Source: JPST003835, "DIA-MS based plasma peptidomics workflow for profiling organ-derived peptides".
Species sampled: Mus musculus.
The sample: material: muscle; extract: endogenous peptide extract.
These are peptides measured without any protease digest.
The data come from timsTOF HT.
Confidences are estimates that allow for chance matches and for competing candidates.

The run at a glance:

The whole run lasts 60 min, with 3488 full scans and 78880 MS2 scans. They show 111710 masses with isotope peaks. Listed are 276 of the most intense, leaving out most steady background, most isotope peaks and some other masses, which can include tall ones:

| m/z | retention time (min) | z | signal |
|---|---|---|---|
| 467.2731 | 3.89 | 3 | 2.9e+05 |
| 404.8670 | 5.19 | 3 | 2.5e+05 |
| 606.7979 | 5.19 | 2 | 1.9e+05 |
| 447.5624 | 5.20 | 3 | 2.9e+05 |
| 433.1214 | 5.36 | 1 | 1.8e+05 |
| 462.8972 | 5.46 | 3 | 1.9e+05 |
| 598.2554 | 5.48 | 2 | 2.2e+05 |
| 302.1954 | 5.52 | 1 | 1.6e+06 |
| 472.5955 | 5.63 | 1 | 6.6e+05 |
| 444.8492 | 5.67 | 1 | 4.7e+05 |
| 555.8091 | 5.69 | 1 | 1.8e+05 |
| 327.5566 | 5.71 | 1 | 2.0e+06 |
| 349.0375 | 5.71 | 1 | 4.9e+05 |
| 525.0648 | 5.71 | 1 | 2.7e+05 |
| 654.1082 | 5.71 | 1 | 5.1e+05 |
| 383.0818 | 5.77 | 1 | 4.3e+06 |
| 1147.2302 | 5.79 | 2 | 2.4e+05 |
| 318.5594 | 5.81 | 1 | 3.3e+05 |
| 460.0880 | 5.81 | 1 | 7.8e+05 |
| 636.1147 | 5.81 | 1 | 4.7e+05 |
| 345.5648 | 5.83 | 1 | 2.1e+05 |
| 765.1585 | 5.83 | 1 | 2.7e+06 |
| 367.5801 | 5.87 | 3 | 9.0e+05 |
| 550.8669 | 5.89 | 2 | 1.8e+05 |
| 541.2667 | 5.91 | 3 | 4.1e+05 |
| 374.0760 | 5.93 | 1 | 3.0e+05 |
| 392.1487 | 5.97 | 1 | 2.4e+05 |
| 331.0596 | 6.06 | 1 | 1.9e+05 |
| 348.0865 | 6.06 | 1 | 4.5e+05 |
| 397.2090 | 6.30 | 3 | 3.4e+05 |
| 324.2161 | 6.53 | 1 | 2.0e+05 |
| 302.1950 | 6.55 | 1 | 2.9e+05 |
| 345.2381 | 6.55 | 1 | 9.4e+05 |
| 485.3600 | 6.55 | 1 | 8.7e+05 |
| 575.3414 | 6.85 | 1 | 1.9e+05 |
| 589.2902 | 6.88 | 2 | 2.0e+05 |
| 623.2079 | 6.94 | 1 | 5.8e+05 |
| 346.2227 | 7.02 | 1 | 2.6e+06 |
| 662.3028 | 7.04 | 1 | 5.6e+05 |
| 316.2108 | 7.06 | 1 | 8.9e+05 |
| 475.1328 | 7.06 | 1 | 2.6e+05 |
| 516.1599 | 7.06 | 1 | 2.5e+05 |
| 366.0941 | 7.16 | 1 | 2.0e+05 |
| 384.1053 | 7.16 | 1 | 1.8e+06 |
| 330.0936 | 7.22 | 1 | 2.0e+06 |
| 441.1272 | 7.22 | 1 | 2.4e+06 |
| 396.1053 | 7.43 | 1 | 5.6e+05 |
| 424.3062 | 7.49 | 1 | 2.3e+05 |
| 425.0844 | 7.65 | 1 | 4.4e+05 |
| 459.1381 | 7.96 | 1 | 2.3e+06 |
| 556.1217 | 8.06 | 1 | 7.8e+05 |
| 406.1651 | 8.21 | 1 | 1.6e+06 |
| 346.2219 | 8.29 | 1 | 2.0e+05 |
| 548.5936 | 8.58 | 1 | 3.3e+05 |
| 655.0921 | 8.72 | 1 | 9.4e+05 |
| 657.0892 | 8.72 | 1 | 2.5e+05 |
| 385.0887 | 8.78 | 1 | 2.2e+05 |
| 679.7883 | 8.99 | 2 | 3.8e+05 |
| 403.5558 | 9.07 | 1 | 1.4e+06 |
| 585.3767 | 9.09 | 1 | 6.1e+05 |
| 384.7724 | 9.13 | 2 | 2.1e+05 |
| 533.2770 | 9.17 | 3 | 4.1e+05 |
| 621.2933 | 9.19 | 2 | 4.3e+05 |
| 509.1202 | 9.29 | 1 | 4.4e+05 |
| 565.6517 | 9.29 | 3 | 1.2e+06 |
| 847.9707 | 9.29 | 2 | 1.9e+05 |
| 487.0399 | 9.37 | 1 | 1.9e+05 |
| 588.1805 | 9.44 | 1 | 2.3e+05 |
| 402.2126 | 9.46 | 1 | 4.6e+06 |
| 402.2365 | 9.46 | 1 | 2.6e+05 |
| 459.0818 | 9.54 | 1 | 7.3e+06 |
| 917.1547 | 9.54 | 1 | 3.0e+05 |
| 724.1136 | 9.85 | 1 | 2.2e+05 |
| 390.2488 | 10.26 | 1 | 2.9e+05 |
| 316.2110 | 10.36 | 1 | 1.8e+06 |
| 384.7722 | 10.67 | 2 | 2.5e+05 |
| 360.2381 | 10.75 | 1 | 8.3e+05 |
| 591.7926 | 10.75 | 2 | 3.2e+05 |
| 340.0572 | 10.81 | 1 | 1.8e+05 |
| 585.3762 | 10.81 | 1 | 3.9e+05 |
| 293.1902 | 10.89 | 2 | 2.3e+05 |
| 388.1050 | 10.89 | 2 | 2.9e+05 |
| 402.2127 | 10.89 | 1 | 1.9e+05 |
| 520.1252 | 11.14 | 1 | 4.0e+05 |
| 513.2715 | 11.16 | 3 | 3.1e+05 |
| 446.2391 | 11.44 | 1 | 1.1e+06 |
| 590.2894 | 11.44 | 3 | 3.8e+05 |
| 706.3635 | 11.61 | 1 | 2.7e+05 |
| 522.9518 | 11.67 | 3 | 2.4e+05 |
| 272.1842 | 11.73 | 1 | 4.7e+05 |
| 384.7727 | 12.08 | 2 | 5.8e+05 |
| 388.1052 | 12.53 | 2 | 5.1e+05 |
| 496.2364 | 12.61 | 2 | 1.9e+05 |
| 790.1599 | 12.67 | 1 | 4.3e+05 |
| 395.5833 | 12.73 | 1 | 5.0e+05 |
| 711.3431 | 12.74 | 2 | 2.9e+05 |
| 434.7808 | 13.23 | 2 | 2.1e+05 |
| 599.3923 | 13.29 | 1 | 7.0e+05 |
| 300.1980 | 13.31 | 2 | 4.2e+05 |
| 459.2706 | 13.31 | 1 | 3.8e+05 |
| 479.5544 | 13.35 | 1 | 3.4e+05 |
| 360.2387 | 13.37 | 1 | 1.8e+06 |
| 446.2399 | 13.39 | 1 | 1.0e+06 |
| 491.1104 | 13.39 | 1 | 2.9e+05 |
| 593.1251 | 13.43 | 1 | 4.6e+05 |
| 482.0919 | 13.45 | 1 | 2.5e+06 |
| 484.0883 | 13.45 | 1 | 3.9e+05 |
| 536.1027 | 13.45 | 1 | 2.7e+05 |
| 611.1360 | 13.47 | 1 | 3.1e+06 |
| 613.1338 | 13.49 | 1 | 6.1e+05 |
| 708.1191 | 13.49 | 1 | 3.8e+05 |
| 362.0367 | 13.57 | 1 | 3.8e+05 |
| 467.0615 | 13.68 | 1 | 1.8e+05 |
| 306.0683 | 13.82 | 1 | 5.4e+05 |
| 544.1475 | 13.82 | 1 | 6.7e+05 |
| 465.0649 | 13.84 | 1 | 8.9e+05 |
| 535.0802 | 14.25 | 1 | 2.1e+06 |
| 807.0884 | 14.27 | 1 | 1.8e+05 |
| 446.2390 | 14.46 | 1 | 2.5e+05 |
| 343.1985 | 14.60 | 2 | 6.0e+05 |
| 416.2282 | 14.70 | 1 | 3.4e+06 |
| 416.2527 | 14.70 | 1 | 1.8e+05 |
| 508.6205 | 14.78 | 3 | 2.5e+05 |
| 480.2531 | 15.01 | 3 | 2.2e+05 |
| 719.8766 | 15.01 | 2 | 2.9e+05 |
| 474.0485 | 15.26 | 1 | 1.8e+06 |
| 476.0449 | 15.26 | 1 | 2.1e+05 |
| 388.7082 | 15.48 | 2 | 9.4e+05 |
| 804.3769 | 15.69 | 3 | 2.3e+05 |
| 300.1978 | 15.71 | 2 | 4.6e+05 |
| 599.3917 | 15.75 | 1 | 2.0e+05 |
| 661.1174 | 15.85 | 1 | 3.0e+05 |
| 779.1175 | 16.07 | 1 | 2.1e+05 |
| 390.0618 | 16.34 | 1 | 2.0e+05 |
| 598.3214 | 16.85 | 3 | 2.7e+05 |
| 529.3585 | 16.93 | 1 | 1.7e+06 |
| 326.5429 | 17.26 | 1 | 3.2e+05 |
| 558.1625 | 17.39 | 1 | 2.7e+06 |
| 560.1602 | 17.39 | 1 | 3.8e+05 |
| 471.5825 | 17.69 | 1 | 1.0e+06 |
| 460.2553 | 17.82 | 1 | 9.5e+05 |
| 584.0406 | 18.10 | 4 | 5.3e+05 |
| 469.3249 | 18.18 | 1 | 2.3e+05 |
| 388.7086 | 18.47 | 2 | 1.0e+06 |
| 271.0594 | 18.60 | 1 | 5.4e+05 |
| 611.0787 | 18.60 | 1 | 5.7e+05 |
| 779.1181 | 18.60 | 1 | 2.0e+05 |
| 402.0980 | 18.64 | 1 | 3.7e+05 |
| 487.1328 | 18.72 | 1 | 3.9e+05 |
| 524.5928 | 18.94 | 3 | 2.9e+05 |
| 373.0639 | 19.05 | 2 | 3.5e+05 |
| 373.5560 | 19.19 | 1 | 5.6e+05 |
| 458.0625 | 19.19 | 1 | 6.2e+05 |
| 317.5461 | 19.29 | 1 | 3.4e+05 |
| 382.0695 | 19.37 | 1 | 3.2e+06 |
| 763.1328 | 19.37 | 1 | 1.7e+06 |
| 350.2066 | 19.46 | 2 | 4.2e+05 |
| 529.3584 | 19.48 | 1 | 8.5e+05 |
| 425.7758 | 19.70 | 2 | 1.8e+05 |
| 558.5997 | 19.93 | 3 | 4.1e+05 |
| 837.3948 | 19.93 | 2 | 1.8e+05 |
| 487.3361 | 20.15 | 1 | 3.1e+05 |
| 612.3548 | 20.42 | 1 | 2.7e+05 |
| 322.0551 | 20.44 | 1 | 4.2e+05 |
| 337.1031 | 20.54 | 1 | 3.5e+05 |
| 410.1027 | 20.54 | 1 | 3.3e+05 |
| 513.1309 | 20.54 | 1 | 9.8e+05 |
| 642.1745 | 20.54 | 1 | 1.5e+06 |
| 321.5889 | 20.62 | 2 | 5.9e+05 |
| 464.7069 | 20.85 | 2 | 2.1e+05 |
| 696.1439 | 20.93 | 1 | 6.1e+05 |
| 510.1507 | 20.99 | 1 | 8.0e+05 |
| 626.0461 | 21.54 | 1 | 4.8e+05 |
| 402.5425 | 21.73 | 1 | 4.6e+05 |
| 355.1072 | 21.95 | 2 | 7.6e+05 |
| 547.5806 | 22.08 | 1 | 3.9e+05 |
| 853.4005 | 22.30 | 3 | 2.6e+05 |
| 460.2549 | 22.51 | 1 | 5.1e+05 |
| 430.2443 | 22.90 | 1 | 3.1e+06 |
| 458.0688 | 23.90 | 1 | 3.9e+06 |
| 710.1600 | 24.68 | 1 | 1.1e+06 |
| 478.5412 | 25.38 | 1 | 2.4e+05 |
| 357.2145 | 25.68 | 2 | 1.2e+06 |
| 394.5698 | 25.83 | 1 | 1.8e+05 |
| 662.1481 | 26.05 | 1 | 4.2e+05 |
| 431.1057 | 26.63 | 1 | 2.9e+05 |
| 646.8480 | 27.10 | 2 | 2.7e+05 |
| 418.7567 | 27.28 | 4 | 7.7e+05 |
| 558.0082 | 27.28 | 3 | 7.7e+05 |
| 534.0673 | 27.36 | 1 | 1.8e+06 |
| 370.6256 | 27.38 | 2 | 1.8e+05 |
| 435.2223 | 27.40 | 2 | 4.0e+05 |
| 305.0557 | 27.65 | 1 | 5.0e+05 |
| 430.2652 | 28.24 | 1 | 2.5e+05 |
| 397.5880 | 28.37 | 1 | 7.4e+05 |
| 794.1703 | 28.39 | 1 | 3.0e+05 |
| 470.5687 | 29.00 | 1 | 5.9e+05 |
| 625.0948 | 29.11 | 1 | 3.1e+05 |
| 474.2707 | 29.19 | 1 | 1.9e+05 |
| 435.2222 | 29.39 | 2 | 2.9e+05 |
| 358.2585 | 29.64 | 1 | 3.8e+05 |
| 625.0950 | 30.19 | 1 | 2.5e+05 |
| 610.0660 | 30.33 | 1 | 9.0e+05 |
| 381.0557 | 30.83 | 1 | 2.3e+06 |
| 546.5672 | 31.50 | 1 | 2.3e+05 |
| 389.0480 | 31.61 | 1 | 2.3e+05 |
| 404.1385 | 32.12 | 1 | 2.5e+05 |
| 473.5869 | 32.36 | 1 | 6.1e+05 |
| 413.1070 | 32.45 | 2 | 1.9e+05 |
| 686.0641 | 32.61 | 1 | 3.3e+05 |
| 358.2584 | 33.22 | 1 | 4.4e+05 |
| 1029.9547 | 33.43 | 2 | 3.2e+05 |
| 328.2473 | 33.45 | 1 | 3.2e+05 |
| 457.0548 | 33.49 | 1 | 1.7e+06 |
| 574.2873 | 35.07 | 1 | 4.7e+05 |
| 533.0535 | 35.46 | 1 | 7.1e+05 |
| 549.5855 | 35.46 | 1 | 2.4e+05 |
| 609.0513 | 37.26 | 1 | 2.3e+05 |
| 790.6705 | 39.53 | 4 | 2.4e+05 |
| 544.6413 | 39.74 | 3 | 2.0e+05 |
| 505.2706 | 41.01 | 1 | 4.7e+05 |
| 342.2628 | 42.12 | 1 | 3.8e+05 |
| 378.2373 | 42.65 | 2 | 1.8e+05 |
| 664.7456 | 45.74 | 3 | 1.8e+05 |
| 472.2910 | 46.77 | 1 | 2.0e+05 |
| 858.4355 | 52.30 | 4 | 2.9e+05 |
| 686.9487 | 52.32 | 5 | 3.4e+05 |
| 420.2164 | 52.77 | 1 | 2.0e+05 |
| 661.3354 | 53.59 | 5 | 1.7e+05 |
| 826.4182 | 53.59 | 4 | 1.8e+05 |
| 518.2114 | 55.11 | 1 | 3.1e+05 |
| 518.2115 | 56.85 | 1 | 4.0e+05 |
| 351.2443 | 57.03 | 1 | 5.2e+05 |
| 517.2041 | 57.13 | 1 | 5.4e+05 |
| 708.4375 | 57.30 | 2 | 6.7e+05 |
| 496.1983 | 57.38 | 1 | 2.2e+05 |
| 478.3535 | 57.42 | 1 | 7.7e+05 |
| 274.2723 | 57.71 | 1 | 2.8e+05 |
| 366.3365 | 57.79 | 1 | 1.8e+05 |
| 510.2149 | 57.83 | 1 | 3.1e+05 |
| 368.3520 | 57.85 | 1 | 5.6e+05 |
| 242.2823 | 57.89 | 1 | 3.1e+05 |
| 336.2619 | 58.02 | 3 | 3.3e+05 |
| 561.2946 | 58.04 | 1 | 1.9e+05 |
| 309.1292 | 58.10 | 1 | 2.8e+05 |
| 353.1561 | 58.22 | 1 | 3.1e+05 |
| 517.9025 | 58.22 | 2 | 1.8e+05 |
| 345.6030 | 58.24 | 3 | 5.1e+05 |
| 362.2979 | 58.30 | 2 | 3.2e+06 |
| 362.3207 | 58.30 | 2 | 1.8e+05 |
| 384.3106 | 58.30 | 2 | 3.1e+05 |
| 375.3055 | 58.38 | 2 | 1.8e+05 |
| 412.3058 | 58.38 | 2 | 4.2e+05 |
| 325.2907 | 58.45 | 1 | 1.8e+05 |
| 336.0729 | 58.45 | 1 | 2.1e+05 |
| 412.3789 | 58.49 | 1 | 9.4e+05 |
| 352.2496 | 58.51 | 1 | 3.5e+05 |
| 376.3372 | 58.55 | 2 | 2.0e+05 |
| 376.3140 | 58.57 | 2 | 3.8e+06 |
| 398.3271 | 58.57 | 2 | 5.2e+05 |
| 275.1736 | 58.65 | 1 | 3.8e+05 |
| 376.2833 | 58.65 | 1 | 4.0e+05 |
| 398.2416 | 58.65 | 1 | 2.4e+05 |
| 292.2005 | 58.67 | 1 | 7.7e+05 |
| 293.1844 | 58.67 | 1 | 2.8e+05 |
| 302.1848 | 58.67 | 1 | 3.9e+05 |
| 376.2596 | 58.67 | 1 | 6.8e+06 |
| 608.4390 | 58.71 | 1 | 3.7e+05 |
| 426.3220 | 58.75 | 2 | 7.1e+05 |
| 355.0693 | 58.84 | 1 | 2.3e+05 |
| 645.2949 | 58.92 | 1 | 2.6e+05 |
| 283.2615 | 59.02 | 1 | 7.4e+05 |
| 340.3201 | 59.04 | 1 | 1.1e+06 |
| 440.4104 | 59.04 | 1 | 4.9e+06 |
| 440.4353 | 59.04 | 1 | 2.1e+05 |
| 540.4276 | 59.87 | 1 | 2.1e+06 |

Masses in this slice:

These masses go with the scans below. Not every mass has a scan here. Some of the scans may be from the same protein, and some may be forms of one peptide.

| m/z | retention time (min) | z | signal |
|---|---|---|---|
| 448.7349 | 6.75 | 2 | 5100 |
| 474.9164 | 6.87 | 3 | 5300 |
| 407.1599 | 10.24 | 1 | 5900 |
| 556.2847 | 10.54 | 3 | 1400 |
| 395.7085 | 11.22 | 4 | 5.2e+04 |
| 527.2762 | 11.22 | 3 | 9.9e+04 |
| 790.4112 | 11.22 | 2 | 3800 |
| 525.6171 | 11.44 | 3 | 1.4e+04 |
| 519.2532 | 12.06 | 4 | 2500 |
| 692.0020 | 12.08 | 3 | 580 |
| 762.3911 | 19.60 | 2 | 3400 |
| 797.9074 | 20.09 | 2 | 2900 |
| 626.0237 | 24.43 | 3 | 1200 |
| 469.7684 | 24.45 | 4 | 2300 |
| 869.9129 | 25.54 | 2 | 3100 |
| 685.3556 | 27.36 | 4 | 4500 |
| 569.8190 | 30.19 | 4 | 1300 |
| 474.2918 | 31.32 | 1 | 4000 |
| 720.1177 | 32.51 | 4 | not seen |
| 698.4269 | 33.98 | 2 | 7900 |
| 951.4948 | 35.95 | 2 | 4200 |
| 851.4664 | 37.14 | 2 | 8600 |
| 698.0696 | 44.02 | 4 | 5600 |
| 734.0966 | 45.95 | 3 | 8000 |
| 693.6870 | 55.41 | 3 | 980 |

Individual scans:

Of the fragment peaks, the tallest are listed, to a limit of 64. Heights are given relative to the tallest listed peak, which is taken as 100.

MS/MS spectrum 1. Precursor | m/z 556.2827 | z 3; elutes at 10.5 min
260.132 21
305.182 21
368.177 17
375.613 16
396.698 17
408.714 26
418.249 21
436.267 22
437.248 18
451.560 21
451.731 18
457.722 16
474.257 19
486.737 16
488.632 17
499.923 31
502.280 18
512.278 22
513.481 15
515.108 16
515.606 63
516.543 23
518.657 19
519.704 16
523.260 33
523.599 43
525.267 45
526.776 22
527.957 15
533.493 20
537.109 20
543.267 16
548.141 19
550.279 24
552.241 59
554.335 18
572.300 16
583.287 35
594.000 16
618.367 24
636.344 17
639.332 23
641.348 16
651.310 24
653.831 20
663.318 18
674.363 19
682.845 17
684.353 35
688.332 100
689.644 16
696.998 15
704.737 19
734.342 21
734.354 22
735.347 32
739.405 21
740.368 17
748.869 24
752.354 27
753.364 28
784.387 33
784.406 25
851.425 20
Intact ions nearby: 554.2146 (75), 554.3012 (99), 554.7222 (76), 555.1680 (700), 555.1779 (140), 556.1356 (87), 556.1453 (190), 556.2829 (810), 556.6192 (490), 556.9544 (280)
Ion assignments: 305.182 = y3 +KAS, 525.267 = y5 +YG, 688.332 = y6 +Y, 408.714 = y7++ +K, 684.353 = y12++, 748.869 = y13++ +E, 784.387 = y14++ +A, 523.260 = y14+++, 552.241 = b5, 651.310 = b6 +V, 752.354 = b7 +T, 851.425 = b8 +V, 740.368 = y13-NH3++, 734.342 = b7-H2O, 550.279 = precursor-H2O+++
Proposed peptides:
* VAEHDVTVKYYGKAS (confidence 90%)
From: Xaa-Arg dipeptidase (Pm20d2, A3KG59)

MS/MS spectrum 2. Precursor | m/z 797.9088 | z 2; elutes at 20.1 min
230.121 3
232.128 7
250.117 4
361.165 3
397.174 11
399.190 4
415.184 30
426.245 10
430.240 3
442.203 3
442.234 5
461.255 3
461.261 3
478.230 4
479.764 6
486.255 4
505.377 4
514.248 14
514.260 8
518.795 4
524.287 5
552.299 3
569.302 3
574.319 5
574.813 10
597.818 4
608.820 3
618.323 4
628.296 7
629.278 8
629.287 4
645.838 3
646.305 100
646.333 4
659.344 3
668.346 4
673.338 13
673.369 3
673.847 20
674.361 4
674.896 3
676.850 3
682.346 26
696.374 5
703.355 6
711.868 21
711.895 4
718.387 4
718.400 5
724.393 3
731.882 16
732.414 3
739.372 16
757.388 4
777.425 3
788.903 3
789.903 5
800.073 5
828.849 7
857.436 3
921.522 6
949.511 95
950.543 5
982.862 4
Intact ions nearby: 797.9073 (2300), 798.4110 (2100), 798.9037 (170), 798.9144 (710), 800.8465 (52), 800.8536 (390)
Ion assignments: 232.128 = y2 +VN, 646.305 = y6, 711.868 = y13++, 426.245 = b4, 739.372 = b7 +PTD, 949.511 = b9 +PI, 682.346 = b13++, 731.882 = b14++ +V, 628.296 = y6-H2O, 629.278 = y6-NH3, 703.355 = y13-NH3++, 608.820 = b12-H2O++, 673.338 = b13-H2O++, 921.522 = a9, 788.903 = precursor-H2O++, 415.184 = int PTSE, 514.248 = int PTSEV
Proposed peptides:
* ATPRPTDPIPTSEVN (confidence 99%)
From: Golgi-specific brefeldin A-resistance guanine nucleotide exchange factor 1 (Gbf1, Q6DFZ1)

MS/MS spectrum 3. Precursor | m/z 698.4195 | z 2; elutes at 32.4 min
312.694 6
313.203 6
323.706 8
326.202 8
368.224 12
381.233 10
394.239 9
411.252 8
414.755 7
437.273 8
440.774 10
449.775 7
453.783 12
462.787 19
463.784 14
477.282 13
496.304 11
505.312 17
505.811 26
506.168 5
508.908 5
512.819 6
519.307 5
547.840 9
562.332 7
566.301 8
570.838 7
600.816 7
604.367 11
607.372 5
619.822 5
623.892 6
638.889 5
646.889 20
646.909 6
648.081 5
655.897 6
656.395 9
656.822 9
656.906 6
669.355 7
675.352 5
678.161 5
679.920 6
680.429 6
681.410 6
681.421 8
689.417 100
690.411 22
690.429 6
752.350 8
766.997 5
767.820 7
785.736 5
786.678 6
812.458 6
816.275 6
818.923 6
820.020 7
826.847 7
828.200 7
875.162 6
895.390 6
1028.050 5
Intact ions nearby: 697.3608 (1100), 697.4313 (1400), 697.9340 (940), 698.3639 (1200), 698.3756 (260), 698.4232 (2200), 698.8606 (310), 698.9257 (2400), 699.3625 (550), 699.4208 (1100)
Ion assignments: none
Proposed peptides: unknown

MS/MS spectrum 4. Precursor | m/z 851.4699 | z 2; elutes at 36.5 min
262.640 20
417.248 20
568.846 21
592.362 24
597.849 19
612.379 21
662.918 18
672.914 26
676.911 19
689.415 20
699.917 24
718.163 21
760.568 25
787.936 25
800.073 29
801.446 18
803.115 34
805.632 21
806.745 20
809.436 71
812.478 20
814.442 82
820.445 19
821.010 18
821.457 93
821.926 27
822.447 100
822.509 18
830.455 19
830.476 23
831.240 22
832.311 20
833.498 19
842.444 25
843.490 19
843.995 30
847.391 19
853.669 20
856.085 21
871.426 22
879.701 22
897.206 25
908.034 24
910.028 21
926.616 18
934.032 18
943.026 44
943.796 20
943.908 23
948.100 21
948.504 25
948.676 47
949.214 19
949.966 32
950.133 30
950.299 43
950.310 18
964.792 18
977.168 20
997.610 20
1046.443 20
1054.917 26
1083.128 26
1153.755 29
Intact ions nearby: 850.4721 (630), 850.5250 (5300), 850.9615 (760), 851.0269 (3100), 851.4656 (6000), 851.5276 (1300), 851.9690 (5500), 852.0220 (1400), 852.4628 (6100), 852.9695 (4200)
Ion assignments: none
Proposed peptides: no reliable match

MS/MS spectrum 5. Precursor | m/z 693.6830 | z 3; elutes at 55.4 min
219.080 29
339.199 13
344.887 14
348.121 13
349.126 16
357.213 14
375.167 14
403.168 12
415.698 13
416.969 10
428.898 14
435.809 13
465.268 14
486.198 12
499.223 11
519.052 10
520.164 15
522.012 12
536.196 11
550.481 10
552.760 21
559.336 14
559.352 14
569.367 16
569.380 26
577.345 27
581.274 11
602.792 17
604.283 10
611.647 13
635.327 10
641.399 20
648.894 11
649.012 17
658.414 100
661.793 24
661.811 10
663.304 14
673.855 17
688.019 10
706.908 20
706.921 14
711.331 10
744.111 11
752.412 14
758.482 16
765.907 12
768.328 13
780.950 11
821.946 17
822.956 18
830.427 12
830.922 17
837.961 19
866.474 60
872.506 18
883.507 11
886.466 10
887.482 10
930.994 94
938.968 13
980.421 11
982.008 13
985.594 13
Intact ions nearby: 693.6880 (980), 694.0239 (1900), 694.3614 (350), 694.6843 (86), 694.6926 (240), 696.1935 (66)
Ion assignments: 559.352 = y5, 658.414 = y6 +V, 872.506 = y8 +DV, 985.594 = y9 +I, 577.345 = y11++ +PA, 641.399 = y12++ +K, 706.908 = y13++ +M, 837.961 = y15++ +DF, 866.474 = y16++ +G, 930.994 = y17++ +E, 219.080 = b2 +SM, 348.121 = b3 +E, 520.164 = b5 +GD, 604.283 = b11++, 661.793 = b12++ +D, 711.331 = b13++ +V, 938.968 = b17++, 688.019 = precursor-NH3+++, 357.213 = int DKL
Proposed peptides:
* SMEGDFMKPAIDVVDKLLA (confidence 90%)
From: Retinoid-inducible serine carboxypeptidase (Scpep1, Q920A5)

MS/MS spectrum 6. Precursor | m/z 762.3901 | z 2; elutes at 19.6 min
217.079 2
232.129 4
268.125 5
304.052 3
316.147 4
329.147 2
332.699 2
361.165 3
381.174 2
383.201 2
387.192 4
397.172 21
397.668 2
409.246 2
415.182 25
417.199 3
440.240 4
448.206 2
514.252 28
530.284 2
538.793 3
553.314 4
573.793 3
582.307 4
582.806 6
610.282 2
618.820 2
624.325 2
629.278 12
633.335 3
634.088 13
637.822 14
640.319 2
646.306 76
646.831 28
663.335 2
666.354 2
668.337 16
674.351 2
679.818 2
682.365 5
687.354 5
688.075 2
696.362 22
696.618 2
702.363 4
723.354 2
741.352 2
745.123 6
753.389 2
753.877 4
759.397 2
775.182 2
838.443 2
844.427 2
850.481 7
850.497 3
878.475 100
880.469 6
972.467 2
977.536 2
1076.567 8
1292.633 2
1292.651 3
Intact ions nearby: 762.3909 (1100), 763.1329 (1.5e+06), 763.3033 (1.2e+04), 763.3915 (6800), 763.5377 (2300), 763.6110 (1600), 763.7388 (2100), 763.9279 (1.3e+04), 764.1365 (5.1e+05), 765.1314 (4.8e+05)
Against scan 2, the neutral mass is about 71.04 Da lighter. Recurring here: scan 2's y2 and y6. Shifted by that mass, divided by the ion's charge: that scan's b7 to 668.337 (b6 here), b9 to 878.475 (b8 here), b13++ to 646.831 (b12++ here), b14++ to 696.362 (b13++ here).
Ion assignments: 232.129 = y2 +VN, 361.165 = y3 +E, 448.206 = y4 +S, 646.306 = y6 +PT, 759.397 = y7 +I, 663.335 = y12++, 553.314 = b5, 668.337 = b6 +D, 383.201 = b7++ +P, 878.475 = b8 +I, 1076.567 = b10 +PT, 538.793 = b10++, 582.307 = b11++ +S, 1292.651 = b12 +E, 646.831 = b12++, 696.362 = b13++ +V, 629.278 = y6-NH3, 838.443 = y8-H2O, 530.284 = b10-NH3++, 573.793 = b11-NH3++, 637.822 = b12-H2O++, 687.354 = b13-H2O++, 850.481 = a8, 753.389 = precursor-H2O++, 753.877 = precursor-NH3++, 409.246 = int PIPT, 415.182 = int PTSE, 417.199 = int TSEV, 514.252 = int PTSEV
Proposed peptides:
* TPRPTDPIPTSEVN (confidence 99%)
From: Golgi-specific brefeldin A-resistance guanine nucleotide exchange factor 1 (Gbf1, Q6DFZ1)

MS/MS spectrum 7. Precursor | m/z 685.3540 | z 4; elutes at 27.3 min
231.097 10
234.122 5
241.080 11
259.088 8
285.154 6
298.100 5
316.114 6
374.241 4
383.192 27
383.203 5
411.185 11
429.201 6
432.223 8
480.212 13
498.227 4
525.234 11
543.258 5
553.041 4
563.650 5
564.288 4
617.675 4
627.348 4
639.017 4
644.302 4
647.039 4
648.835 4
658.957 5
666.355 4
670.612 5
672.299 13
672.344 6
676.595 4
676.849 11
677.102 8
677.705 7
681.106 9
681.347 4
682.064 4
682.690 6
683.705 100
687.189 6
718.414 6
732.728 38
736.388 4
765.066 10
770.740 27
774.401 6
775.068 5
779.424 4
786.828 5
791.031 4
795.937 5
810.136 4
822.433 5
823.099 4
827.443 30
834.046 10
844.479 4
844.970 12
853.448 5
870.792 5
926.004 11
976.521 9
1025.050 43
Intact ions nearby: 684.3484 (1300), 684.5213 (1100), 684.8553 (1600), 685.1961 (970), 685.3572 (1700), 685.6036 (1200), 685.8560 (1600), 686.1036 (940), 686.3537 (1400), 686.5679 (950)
Ion assignments: 374.241 = y3 +NLK, 718.414 = y6 +SEK, 844.479 = y15++, 926.004 = y16++ +Y, 617.675 = y16+++, 976.521 = y17++ +T, 1025.050 = y18++ +P, 683.705 = y18+++, 732.728 = y19+++ +F, 770.740 = y20+++ +N, 827.443 = y22+++ +GL, 259.088 = b2 +EE, 316.114 = b3 +G, 429.201 = b4 +L, 241.080 = b2-H2O, 298.100 = b3-H2O, 411.185 = b4-H2O, 525.234 = b5-H2O, 672.299 = b6-H2O, 231.097 = a2, 681.106 = precursor-NH3++++, 285.154 = int GLN, 432.223 = int GLNF
Proposed peptides:
* EEGLNFPTYDGKDRVVSLSEKNLK (confidence 90%)
From: Calsequestrin-2 (Casq2, O09161)

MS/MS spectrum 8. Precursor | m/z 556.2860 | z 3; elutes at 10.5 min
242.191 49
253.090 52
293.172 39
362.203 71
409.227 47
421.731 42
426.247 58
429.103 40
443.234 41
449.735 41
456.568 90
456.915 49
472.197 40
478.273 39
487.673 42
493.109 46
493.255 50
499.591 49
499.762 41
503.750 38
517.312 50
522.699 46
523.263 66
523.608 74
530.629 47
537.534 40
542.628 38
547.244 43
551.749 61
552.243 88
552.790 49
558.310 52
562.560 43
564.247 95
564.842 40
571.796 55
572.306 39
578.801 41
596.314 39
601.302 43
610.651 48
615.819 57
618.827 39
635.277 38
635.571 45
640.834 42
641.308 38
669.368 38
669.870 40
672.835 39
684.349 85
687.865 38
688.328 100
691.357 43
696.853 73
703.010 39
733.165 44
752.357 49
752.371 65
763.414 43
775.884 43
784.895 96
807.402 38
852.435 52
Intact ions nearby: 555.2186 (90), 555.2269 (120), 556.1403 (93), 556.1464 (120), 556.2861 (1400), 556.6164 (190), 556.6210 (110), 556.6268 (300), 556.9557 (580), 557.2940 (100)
The same precursor as scan 1 and at about the same time. Recurring here: scan 1's b5, b7, y6, y12++ and y14+++.
Ion assignments: 362.203 = y4, 688.328 = y6 +YY, 558.310 = y10++, 615.819 = y11++ +D, 684.349 = y12++ +H, 456.568 = y12+++, 523.263 = y14+++ +AE, 552.243 = b5, 752.357 = b7 +VT, 571.796 = b10++ +VKY, 449.735 = y8-NH3++, 499.762 = y9-H2O++, 775.884 = y14-NH3++, 672.835 = b12-H2O++
Proposed peptides:
* VAEHDVTVKYYGKAS (confidence 99%)
From: Xaa-Arg dipeptidase (Pm20d2, A3KG59)

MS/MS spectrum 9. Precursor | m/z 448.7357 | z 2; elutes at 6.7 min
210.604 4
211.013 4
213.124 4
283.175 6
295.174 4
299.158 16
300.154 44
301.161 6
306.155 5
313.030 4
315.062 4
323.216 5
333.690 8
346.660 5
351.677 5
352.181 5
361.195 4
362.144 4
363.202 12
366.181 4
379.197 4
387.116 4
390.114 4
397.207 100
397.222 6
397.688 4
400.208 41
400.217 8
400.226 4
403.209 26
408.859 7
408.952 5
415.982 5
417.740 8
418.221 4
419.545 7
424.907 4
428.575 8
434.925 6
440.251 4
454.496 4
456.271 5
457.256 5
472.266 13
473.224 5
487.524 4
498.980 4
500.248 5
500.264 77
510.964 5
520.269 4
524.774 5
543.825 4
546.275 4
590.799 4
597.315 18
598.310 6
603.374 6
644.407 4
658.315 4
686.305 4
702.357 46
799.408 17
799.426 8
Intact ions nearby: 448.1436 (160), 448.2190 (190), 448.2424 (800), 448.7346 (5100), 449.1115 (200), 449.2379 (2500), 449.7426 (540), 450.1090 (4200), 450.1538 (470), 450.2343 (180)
Ion assignments: 300.154 = y3 +PPS, 397.207 = y4 +P, 702.357 = y7 +PAH, 351.677 = y7++, 799.408 = y8 +P, 400.208 = y8++, 363.202 = b4, 500.264 = b5 +H, 597.315 = b6 +P, 299.158 = b6++, 379.197 = y4-H2O, 472.266 = a5, 306.155 = int PAH, 403.209 = int PPAH
Proposed peptides:
* PPPAHPPPS (confidence 99%)
From: Coiled-coil-helix-coiled-coil-helix domain containing 10 (Chchd10, Q7TNL9)

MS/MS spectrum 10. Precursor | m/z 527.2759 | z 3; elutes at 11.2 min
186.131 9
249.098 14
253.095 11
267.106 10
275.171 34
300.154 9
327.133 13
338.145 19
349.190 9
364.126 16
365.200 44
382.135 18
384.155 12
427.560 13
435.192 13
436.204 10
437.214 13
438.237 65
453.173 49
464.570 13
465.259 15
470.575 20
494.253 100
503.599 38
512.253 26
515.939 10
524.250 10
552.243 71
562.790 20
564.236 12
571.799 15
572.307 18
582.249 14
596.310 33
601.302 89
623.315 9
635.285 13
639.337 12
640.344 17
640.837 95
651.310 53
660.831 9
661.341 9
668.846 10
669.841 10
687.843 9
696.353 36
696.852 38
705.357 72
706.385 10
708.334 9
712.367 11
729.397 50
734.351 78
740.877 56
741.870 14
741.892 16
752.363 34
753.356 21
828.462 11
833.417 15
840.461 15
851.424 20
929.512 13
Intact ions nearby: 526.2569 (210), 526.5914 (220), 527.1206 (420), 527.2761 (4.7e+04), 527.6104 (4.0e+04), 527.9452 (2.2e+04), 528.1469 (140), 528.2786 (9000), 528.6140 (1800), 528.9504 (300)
Relative to scan 1, this peptide measures about 87.02 Da lighter. Recurring here: that scan's b5, b6, b7 and b8. Moved by the same mass, divided by the ion's charge: scan 1's y5 to 438.237 (y4 here), y6 to 601.302 (y5 here), y7++ to 365.200 (y6++ here), y12++ to 640.837 (y11++ here), y13++ to 705.357 (y12++ here).
Ion assignments: 275.171 = y3 +GKA, 438.237 = y4 +Y, 601.302 = y5 +Y, 729.397 = y6 +K, 365.200 = y6++, 828.462 = y7 +V, 929.512 = y8 +T, 465.259 = y8++, 572.307 = y10++ +DV, 640.837 = y11++ +H, 427.560 = y11+++, 705.357 = y12++ +E, 470.575 = y12+++, 740.877 = y13++ +A, 494.253 = y13+++, 300.154 = b3 +VAE, 437.214 = b4 +H, 552.243 = b5 +D, 651.310 = b6 +V, 752.363 = b7 +T, 851.424 = b8 +V, 571.799 = b10++ +KY, 712.367 = y6-NH3, 696.353 = y12-H2O++, 696.852 = y12-NH3++, 734.351 = b7-H2O, 833.417 = b8-H2O, 562.790 = b10-H2O++, 524.250 = a5, 623.315 = a6, 253.095 = int HD, 327.133 = int YY, 338.145 = int AEH, 349.190 = int YGK, 364.126 = int EHD-H2O, 382.135 = int EHD, 384.155 = int YYG, 453.173 = int AEHD, 512.253 = int KYYG
Proposed peptides:
* VAEHDVTVKYYGKA (confidence 99%)
From: Xaa-Arg dipeptidase (Pm20d2, A3KG59)

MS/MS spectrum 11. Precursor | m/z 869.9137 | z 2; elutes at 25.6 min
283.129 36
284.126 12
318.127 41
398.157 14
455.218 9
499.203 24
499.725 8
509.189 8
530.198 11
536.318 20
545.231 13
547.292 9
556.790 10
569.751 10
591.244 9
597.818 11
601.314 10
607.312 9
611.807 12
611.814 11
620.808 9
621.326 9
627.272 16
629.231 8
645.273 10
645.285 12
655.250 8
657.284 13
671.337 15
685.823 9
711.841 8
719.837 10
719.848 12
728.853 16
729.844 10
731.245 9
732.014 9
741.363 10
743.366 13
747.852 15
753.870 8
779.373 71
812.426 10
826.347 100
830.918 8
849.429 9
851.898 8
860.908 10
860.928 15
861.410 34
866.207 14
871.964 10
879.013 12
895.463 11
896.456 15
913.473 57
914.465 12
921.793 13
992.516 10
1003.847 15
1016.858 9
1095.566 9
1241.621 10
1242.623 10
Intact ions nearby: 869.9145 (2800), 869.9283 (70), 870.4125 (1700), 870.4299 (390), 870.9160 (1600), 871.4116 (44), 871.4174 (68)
Ion assignments: 283.129 = y2 +TY, 398.157 = y3 +D, 499.203 = y4 +T, 826.347 = y7 +PTE, 536.318 = b5, 812.426 = b7 +EF, 913.473 = b8 +T, 620.808 = b11++ +PTE, 671.337 = b12++ +T, 728.853 = b13++ +D, 779.373 = b14++ +T, 895.463 = b8-H2O, 992.516 = b9-H2O, 547.292 = b10-H2O++, 611.807 = b11-H2O++, 719.848 = b13-H2O++, 860.908 = precursor-H2O++, 861.410 = precursor-NH3++, 318.127 = int TDT, 645.273 = int PTETDT
Proposed peptides:
* ILAHTEFTPTETDTY (confidence 99%)
From: Beta-2-microglobulin (B2m, P01887)

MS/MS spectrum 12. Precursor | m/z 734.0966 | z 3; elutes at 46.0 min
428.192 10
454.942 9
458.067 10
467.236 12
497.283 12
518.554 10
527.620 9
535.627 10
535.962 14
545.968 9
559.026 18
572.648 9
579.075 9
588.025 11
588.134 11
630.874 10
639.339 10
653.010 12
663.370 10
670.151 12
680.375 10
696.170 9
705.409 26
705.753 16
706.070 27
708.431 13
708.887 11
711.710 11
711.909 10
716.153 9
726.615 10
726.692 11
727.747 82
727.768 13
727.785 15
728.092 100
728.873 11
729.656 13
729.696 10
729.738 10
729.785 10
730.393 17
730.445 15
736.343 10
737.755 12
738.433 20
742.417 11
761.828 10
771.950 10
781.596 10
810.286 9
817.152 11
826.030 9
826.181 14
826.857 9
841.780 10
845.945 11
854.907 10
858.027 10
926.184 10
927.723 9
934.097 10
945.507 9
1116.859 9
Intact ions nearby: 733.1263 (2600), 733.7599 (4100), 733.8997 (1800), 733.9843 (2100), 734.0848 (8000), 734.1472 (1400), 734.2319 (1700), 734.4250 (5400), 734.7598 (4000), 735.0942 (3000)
Ion assignments: none
Proposed peptides: not identified

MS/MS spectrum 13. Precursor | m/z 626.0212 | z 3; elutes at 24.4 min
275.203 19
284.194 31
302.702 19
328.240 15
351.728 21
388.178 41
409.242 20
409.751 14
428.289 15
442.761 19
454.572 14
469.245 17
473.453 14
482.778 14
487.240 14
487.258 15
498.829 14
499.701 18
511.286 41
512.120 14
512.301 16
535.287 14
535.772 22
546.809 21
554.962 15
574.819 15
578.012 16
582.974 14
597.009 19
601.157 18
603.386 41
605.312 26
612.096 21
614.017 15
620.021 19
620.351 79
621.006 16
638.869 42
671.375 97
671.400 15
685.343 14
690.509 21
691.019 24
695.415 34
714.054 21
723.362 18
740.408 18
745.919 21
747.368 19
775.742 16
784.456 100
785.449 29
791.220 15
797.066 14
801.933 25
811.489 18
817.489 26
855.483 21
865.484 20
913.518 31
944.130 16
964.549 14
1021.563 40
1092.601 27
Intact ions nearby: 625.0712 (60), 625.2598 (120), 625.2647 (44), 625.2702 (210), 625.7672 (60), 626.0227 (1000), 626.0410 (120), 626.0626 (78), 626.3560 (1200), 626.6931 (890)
Ion assignments: 275.203 = y2 +KK, 603.386 = y5 +EKA, 351.728 = y6++ +V, 817.489 = y7 +D, 409.242 = y7++, 964.549 = y8 +F, 482.778 = y8++, 1021.563 = y9 +G, 511.286 = y9++, 1092.601 = y10 +A, 546.809 = y10++, 638.869 = y12++ +AL, 695.415 = y13++ +L, 597.009 = y17+++, 388.178 = b4, 487.258 = b5 +V, 671.375 = b7 +LA, 784.456 = b8 +L, 855.483 = b9 +A, 865.484 = b17++, 469.245 = b5-H2O, 620.021 = precursor-H2O+++, 620.351 = precursor-NH3+++
Proposed peptides:
* SGDKVLALAGFDVEKAKK (confidence 99%)
From: Protein LZIC (Lzic, Q8K3C3)

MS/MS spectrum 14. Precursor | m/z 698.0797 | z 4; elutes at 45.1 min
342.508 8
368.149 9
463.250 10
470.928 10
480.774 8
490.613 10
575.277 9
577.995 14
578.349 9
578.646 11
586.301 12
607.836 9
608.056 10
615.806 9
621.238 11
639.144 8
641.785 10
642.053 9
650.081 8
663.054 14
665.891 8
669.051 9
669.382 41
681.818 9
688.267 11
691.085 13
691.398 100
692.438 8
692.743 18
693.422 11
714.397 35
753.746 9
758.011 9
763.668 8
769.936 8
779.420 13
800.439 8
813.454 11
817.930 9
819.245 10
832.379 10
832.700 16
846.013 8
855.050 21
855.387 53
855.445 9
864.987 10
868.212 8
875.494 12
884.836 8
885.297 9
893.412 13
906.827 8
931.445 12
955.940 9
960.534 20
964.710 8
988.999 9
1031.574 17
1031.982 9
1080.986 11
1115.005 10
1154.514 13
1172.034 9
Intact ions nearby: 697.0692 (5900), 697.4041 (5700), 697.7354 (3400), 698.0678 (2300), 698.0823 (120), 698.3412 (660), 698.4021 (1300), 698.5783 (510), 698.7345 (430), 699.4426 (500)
Ion assignments: none
Proposed peptides: no peptide assigned

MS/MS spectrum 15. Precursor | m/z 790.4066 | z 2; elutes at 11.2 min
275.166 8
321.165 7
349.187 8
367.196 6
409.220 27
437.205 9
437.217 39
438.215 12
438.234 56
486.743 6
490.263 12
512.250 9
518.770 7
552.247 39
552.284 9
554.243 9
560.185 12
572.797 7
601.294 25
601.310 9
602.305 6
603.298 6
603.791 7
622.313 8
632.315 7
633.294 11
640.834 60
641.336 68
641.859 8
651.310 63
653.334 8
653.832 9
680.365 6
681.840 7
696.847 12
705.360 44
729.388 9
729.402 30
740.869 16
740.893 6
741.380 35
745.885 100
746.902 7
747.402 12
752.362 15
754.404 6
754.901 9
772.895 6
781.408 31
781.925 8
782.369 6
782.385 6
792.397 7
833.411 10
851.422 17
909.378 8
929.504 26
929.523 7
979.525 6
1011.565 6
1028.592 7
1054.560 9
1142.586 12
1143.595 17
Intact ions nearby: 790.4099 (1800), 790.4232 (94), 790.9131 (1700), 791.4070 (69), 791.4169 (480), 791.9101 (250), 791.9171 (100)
The same neutral mass as scan 10, in a different charge state and at about the same time. Recurring here: scan 10's y3, y4, y5, y6, y8, y11++, y12++ and y13++.
Ion assignments: 275.166 = y3 +GKA, 438.234 = y4 +Y, 601.294 = y5 +Y, 729.388 = y6 +K, 929.504 = y8 +TV, 1028.592 = y9 +V, 1143.595 = y10 +D, 640.834 = y11++ +H, 705.360 = y12++ +E, 740.869 = y13++ +A, 437.217 = b4, 552.247 = b5 +D, 651.310 = b6 +V, 752.362 = b7 +T, 851.422 = b8 +V, 979.525 = b9 +K, 490.263 = b9++, 1142.586 = b10 +Y, 653.334 = b11++ +Y, 681.840 = b12++ +G, 745.885 = b13++ +K, 1011.565 = y9-NH3, 632.315 = y11-NH3++, 696.847 = y12-NH3++, 633.294 = b6-H2O, 833.411 = b8-H2O, 409.220 = a4, 781.408 = precursor-H2O++, 349.187 = int YGK, 512.250 = int KYYG, 641.336 = y11++ M+1, 653.832 = b11++ M+1
Proposed peptides:
* VAEHDVTVKYYGKA (confidence 99%)
From: Xaa-Arg dipeptidase (Pm20d2, A3KG59)

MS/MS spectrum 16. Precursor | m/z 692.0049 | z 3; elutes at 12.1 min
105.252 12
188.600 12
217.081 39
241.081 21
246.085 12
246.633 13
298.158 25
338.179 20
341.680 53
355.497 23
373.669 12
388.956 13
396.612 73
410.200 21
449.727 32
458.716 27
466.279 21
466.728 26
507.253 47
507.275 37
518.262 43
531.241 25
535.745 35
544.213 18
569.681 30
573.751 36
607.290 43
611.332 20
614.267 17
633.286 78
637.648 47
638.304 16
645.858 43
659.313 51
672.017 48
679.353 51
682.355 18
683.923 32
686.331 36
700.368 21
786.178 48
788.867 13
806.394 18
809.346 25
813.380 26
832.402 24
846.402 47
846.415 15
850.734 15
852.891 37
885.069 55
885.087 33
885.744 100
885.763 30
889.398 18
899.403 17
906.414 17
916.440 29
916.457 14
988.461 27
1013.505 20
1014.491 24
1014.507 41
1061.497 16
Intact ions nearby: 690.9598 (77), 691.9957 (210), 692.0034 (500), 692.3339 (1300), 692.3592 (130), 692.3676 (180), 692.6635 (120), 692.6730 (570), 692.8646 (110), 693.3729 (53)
Ion assignments: 338.179 = y2 +RY, 466.279 = y3 +K, 298.158 = y4++ +E, 682.355 = y5 +S, 341.680 = y5++, 916.457 = y7 +AY, 1013.505 = y8 +P, 507.253 = y8++, 852.891 = y14++, 466.728 = b9++, 1061.497 = b10 +E, 531.241 = b10++, 449.727 = y7-H2O++, 611.332 = b6-H2O, 813.380 = b8-H2O, 686.331 = precursor-NH3+++
Proposed peptides:
* VGVNKMDSTEPAYSEKRY (confidence 90%)
From: Elongation factor 1-alpha 2 (Eef1a2, P62631)

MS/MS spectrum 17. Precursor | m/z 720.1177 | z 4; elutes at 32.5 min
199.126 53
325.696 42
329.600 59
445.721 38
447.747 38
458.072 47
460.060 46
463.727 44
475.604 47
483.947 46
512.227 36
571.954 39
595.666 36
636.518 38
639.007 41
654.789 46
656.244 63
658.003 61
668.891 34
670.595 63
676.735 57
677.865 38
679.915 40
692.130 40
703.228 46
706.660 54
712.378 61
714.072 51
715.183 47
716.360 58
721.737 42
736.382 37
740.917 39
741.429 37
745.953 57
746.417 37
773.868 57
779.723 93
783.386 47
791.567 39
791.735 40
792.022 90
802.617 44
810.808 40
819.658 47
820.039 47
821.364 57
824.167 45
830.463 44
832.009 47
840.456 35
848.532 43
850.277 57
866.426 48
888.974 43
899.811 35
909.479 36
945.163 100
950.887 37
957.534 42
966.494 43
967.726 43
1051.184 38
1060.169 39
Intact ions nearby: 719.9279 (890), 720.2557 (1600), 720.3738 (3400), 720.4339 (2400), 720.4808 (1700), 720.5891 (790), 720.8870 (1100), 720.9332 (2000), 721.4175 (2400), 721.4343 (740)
Ion assignments: none
Proposed peptides: unidentified

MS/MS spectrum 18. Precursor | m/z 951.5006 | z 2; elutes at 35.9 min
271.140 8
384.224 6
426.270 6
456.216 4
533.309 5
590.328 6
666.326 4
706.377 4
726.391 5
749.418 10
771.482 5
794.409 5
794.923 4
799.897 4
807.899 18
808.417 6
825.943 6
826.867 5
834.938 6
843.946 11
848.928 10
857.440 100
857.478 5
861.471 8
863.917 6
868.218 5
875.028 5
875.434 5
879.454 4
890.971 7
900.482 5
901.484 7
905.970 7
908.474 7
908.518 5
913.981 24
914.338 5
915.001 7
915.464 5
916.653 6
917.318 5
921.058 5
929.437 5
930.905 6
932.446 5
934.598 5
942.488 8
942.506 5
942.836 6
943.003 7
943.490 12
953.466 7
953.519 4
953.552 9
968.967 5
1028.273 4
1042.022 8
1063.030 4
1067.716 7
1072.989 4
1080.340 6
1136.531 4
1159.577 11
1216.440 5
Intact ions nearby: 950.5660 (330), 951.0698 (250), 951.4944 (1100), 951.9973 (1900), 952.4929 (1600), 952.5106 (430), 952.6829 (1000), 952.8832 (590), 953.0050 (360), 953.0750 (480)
Ion assignments: 533.309 = b5, 590.328 = b6 +G, 875.434 = b11, 932.446 = b12 +G, 1159.577 = b15 +GGL, 807.899 = b21++, 857.440 = b22++ +V, 913.981 = b23++ +L, 384.224 = y4-H2O, 726.391 = y9-NH3, 953.519 = y12-NH3, 825.943 = y22-NH3++, 848.928 = b22-NH3++, 942.488 = precursor-H2O++, 271.140 = int GNV
Proposed peptides:
* SFLKGGGGGGGGGGLGGGLGNVLG (confidence 90%)
From: Calpain small subunit 1 (Capns1, O88456)

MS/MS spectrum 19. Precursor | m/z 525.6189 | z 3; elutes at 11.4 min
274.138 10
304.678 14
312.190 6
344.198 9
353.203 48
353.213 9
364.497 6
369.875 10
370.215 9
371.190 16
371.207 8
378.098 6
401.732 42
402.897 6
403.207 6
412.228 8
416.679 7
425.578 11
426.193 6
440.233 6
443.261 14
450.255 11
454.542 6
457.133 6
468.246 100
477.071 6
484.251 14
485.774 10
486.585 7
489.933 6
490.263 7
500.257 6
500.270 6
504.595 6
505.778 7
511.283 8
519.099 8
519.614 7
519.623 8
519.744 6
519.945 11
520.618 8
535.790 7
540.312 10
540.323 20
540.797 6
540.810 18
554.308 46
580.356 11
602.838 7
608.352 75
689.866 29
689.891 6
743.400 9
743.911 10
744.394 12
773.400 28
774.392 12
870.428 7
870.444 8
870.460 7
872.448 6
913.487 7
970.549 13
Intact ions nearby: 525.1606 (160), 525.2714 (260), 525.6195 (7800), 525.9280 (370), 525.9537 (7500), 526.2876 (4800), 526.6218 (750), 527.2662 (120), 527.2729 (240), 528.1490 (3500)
Ion assignments: 274.138 = y3 +PSA, 371.190 = y4 +P, 468.246 = y5 +P, 773.400 = y8 +PAH, 870.444 = y9 +P, 484.251 = y10++ +P, 689.866 = y14++, 608.352 = b6, 304.678 = b6++, 353.203 = b7++ +P, 401.732 = b8++ +P, 450.255 = b9++ +P, 970.549 = b10 +A, 485.774 = b10++, 554.308 = b11++ +H, 602.838 = b12++ +P, 743.400 = b15++ +PPS, 344.198 = b7-H2O++, 580.356 = a6, 519.614 = precursor-H2O+++, 519.945 = precursor-NH3+++, 403.207 = int PPAH, 412.228 = int SRPA, 500.257 = int PPPAH
Proposed peptides:
* PVSRPAPPPAHPPPSA (confidence 99%)
From: Coiled-coil-helix-coiled-coil-helix domain containing 10 (Chchd10, Q7TNL9)

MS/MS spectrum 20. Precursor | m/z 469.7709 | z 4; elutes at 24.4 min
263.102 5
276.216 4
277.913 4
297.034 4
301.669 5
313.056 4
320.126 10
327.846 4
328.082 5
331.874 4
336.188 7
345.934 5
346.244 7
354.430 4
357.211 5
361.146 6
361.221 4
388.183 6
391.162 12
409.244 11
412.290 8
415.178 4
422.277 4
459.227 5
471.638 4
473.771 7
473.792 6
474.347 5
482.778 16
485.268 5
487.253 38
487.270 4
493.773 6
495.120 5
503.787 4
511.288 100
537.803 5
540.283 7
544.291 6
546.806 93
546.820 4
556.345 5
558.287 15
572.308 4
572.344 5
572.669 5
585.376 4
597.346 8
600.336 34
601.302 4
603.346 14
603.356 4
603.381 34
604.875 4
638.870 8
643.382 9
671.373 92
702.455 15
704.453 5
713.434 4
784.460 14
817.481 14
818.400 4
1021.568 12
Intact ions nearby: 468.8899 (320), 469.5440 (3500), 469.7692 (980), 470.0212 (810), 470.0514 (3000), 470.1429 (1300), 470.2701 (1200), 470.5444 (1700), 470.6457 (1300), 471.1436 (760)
The same neutral mass as scan 13, at another charge and at about the same time. The peaks in common include that scan's y5, y7, y7++, y8++, y9, y9++, y10++ and y12++.
Ion assignments: 346.244 = y3 +AKK, 474.347 = y4 +K, 603.381 = y5 +E, 702.455 = y6 +V, 817.481 = y7 +D, 409.244 = y7++, 482.778 = y8++ +F, 1021.568 = y9 +G, 511.288 = y9++, 546.806 = y10++ +A, 603.346 = y11++ +L, 638.870 = y12++ +A, 388.183 = b4, 487.253 = b5 +V, 600.336 = b6 +L, 671.373 = b7 +A, 336.188 = b7++, 784.460 = b8 +L, 585.376 = y5-H2O, 473.771 = y8-H2O++, 537.803 = y10-H2O++, 572.344 = a6, 643.382 = a7, 263.102 = int FD, 320.126 = int GFD, 357.211 = int VEK, 391.162 = int AGFD, 412.290 = int KVLA
Proposed peptides:
* SGDKVLALAGFDVEKAKK (confidence 99%)
From: Protein LZIC (Lzic, Q8K3C3)

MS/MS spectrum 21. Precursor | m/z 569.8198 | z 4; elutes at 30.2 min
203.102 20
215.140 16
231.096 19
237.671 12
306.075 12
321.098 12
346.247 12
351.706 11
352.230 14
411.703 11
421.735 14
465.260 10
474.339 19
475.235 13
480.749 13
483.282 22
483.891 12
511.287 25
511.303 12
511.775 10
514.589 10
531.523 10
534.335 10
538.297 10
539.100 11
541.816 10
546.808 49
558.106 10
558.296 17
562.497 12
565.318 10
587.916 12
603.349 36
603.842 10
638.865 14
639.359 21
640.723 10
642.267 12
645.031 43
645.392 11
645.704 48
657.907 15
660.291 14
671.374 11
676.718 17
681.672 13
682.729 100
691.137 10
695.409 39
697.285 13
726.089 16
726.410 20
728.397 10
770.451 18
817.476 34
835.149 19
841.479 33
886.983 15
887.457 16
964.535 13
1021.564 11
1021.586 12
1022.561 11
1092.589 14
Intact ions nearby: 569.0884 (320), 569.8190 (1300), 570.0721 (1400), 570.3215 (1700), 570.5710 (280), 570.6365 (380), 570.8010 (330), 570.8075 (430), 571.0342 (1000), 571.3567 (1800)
Against scan 20, this peptide measures about 400.20 Da heavier. Recurring here: that scan's y3, y4, y7, y9, y9++, y10++, y11++ and y12++. Moved by the same mass: that scan's b5 to 887.457 (b9 here).
Ion assignments: 346.247 = y3 +AKK, 474.339 = y4 +K, 237.671 = y4++, 817.476 = y7 +DVE, 964.535 = y8 +F, 1021.564 = y9 +G, 511.287 = y9++, 1092.589 = y10 +A, 546.808 = y10++, 603.349 = y11++ +L, 638.865 = y12++ +A, 695.409 = y13++ +L, 645.031 = y19+++, 682.729 = y20+++ +L, 231.096 = b2 +TE, 660.291 = b7, 887.457 = b9 +KV, 538.297 = y10-NH3++, 642.267 = b7-H2O, 203.102 = a2, 565.318 = precursor-H2O++++, 1022.561 = y9 M+1
Proposed peptides:
* TELGSGDKVLALAGFDVEKAKK (confidence 99%)
From: Protein LZIC (Lzic, Q8K3C3)

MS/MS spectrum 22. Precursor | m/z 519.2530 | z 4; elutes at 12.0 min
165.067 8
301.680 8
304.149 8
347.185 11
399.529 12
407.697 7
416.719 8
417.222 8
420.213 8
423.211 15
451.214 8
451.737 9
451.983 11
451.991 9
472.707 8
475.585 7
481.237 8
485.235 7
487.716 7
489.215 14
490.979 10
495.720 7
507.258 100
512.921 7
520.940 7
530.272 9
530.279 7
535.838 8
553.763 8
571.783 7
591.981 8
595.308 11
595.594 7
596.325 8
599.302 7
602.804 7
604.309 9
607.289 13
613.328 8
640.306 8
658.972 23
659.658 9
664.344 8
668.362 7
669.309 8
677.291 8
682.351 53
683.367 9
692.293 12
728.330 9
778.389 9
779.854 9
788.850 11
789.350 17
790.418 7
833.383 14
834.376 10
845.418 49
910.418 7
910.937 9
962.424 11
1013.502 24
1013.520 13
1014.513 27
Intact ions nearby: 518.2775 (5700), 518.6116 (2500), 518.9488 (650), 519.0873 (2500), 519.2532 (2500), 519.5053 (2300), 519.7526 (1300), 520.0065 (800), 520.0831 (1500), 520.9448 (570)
Same neutral mass as scan 16, in a different charge state and at about the same time. Shared peaks include that scan's y5, y8 and y8++.
Ion assignments: 595.308 = y4, 682.351 = y5 +S, 845.418 = y6 +Y, 423.211 = y6++, 1013.502 = y8 +PA, 507.258 = y8++, 571.783 = y9++ +E, 788.850 = y13++, 658.972 = y17+++, 664.344 = y5-H2O, 779.854 = y13-H2O++, 407.697 = b8-NH3++, 489.215 = int NKMD, 789.350 = y13++ M+1, 1014.513 = y8 M+1
Proposed peptides:
* VGVNKMDSTEPAYSEKRY (confidence 90%)
From: Elongation factor 1-alpha 2 (Eef1a2, P62631)

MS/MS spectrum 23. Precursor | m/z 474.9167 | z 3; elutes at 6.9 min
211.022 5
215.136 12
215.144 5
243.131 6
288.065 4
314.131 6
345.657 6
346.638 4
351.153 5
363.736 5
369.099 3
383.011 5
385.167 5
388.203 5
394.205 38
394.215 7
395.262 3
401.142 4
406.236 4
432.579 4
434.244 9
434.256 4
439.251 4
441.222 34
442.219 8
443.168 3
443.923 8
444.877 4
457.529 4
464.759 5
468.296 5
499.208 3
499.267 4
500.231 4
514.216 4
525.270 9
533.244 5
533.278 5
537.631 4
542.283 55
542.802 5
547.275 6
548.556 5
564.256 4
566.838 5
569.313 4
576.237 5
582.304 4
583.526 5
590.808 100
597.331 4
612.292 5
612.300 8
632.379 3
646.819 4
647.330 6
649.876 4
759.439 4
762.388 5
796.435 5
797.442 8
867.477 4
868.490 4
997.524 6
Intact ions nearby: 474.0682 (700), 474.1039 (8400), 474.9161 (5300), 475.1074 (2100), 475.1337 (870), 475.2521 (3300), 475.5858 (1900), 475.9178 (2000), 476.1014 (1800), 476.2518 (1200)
Ion assignments: 441.222 = y3 +HER, 569.313 = y4 +K, 796.435 = y6 +NI, 867.477 = y7 +A, 434.244 = y7++, 542.283 = y9++ +SE, 590.808 = y10++ +P, 394.205 = y10+++, 243.131 = b2 +LE, 533.278 = y9-H2O++, 582.304 = y10-NH3++, 646.819 = y11-NH3++, 215.136 = a2, 612.300 = int PSEANI
Proposed peptides:
* LEPSEANIKHER (confidence 99%)
From: Endonuclease/exonuclease/phosphatase family domain-containing protein 1 (Eepd1, Q3TGW2)

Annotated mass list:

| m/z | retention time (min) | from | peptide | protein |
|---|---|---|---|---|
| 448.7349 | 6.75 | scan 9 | PPPAHPPPS | Chchd10 |
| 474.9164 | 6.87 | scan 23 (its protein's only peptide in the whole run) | LEPSEANIKHER | Eepd1 (rests on one peptide) |
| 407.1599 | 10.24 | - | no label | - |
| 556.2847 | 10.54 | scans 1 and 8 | VAEHDVTVKYYGKAS | Pm20d2 |
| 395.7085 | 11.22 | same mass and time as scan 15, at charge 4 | VAEHDVTVKYYGKA | Pm20d2 |
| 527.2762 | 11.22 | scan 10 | VAEHDVTVKYYGKA | Pm20d2 |
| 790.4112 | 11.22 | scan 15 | VAEHDVTVKYYGKA | Pm20d2 |
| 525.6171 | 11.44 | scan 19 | PVSRPAPPPAHPPPSA | Chchd10 |
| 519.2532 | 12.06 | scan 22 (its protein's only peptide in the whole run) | VGVNKMDSTEPAYSEKRY | Eef1a2 (rests on one peptide) |
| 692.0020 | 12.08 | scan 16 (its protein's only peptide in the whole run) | VGVNKMDSTEPAYSEKRY | Eef1a2 (rests on one peptide) |
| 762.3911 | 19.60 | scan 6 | TPRPTDPIPTSEVN | Gbf1 |
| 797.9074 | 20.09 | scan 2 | ATPRPTDPIPTSEVN | Gbf1 |
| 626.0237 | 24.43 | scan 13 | SGDKVLALAGFDVEKAKK | Lzic |
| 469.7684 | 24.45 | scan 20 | SGDKVLALAGFDVEKAKK | Lzic |
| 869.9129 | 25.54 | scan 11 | ILAHTEFTPTETDTY | B2m |
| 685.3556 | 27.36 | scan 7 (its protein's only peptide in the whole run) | EEGLNFPTYDGKDRVVSLSEKNLK | Casq2 (rests on one peptide) |
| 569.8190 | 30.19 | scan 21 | TELGSGDKVLALAGFDVEKAKK | Lzic |
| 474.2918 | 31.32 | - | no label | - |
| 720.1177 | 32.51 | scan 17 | no label | - |
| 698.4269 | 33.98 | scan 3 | no label | - |
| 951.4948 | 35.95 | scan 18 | SFLKGGGGGGGGGGLGGGLGNVLG | Capns1 |
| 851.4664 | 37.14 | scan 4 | no label | - |
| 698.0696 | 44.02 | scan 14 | no label | - |
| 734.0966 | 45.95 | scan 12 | no label | - |
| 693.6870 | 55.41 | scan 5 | SMEGDFMKPAIDVVDKLLA | Scpep1 |

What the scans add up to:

- Scans 1, 8, 10 and 15: 2 peptides of Xaa-Arg dipeptidase (Pm20d2, A3KG59). These scans cover residues 196-210 of its 431 residues.
- Scans 2 and 6: 2 peptides of Golgi-specific brefeldin A-resistance guanine nucleotide exchange factor 1 (Gbf1, Q6DFZ1). These scans cover residues 1847-1861 of its 1861 residues.
- Scans 9 and 19: 2 peptides of Coiled-coil-helix-coiled-coil-helix domain containing 10 (Chchd10, Q7TNL9). These scans cover residues 12-27 of its 138 residues.
- Scans 13, 20 and 21: 2 peptides of Protein LZIC (Lzic, Q8K3C3). These scans cover residues 169-190 of its 190 residues.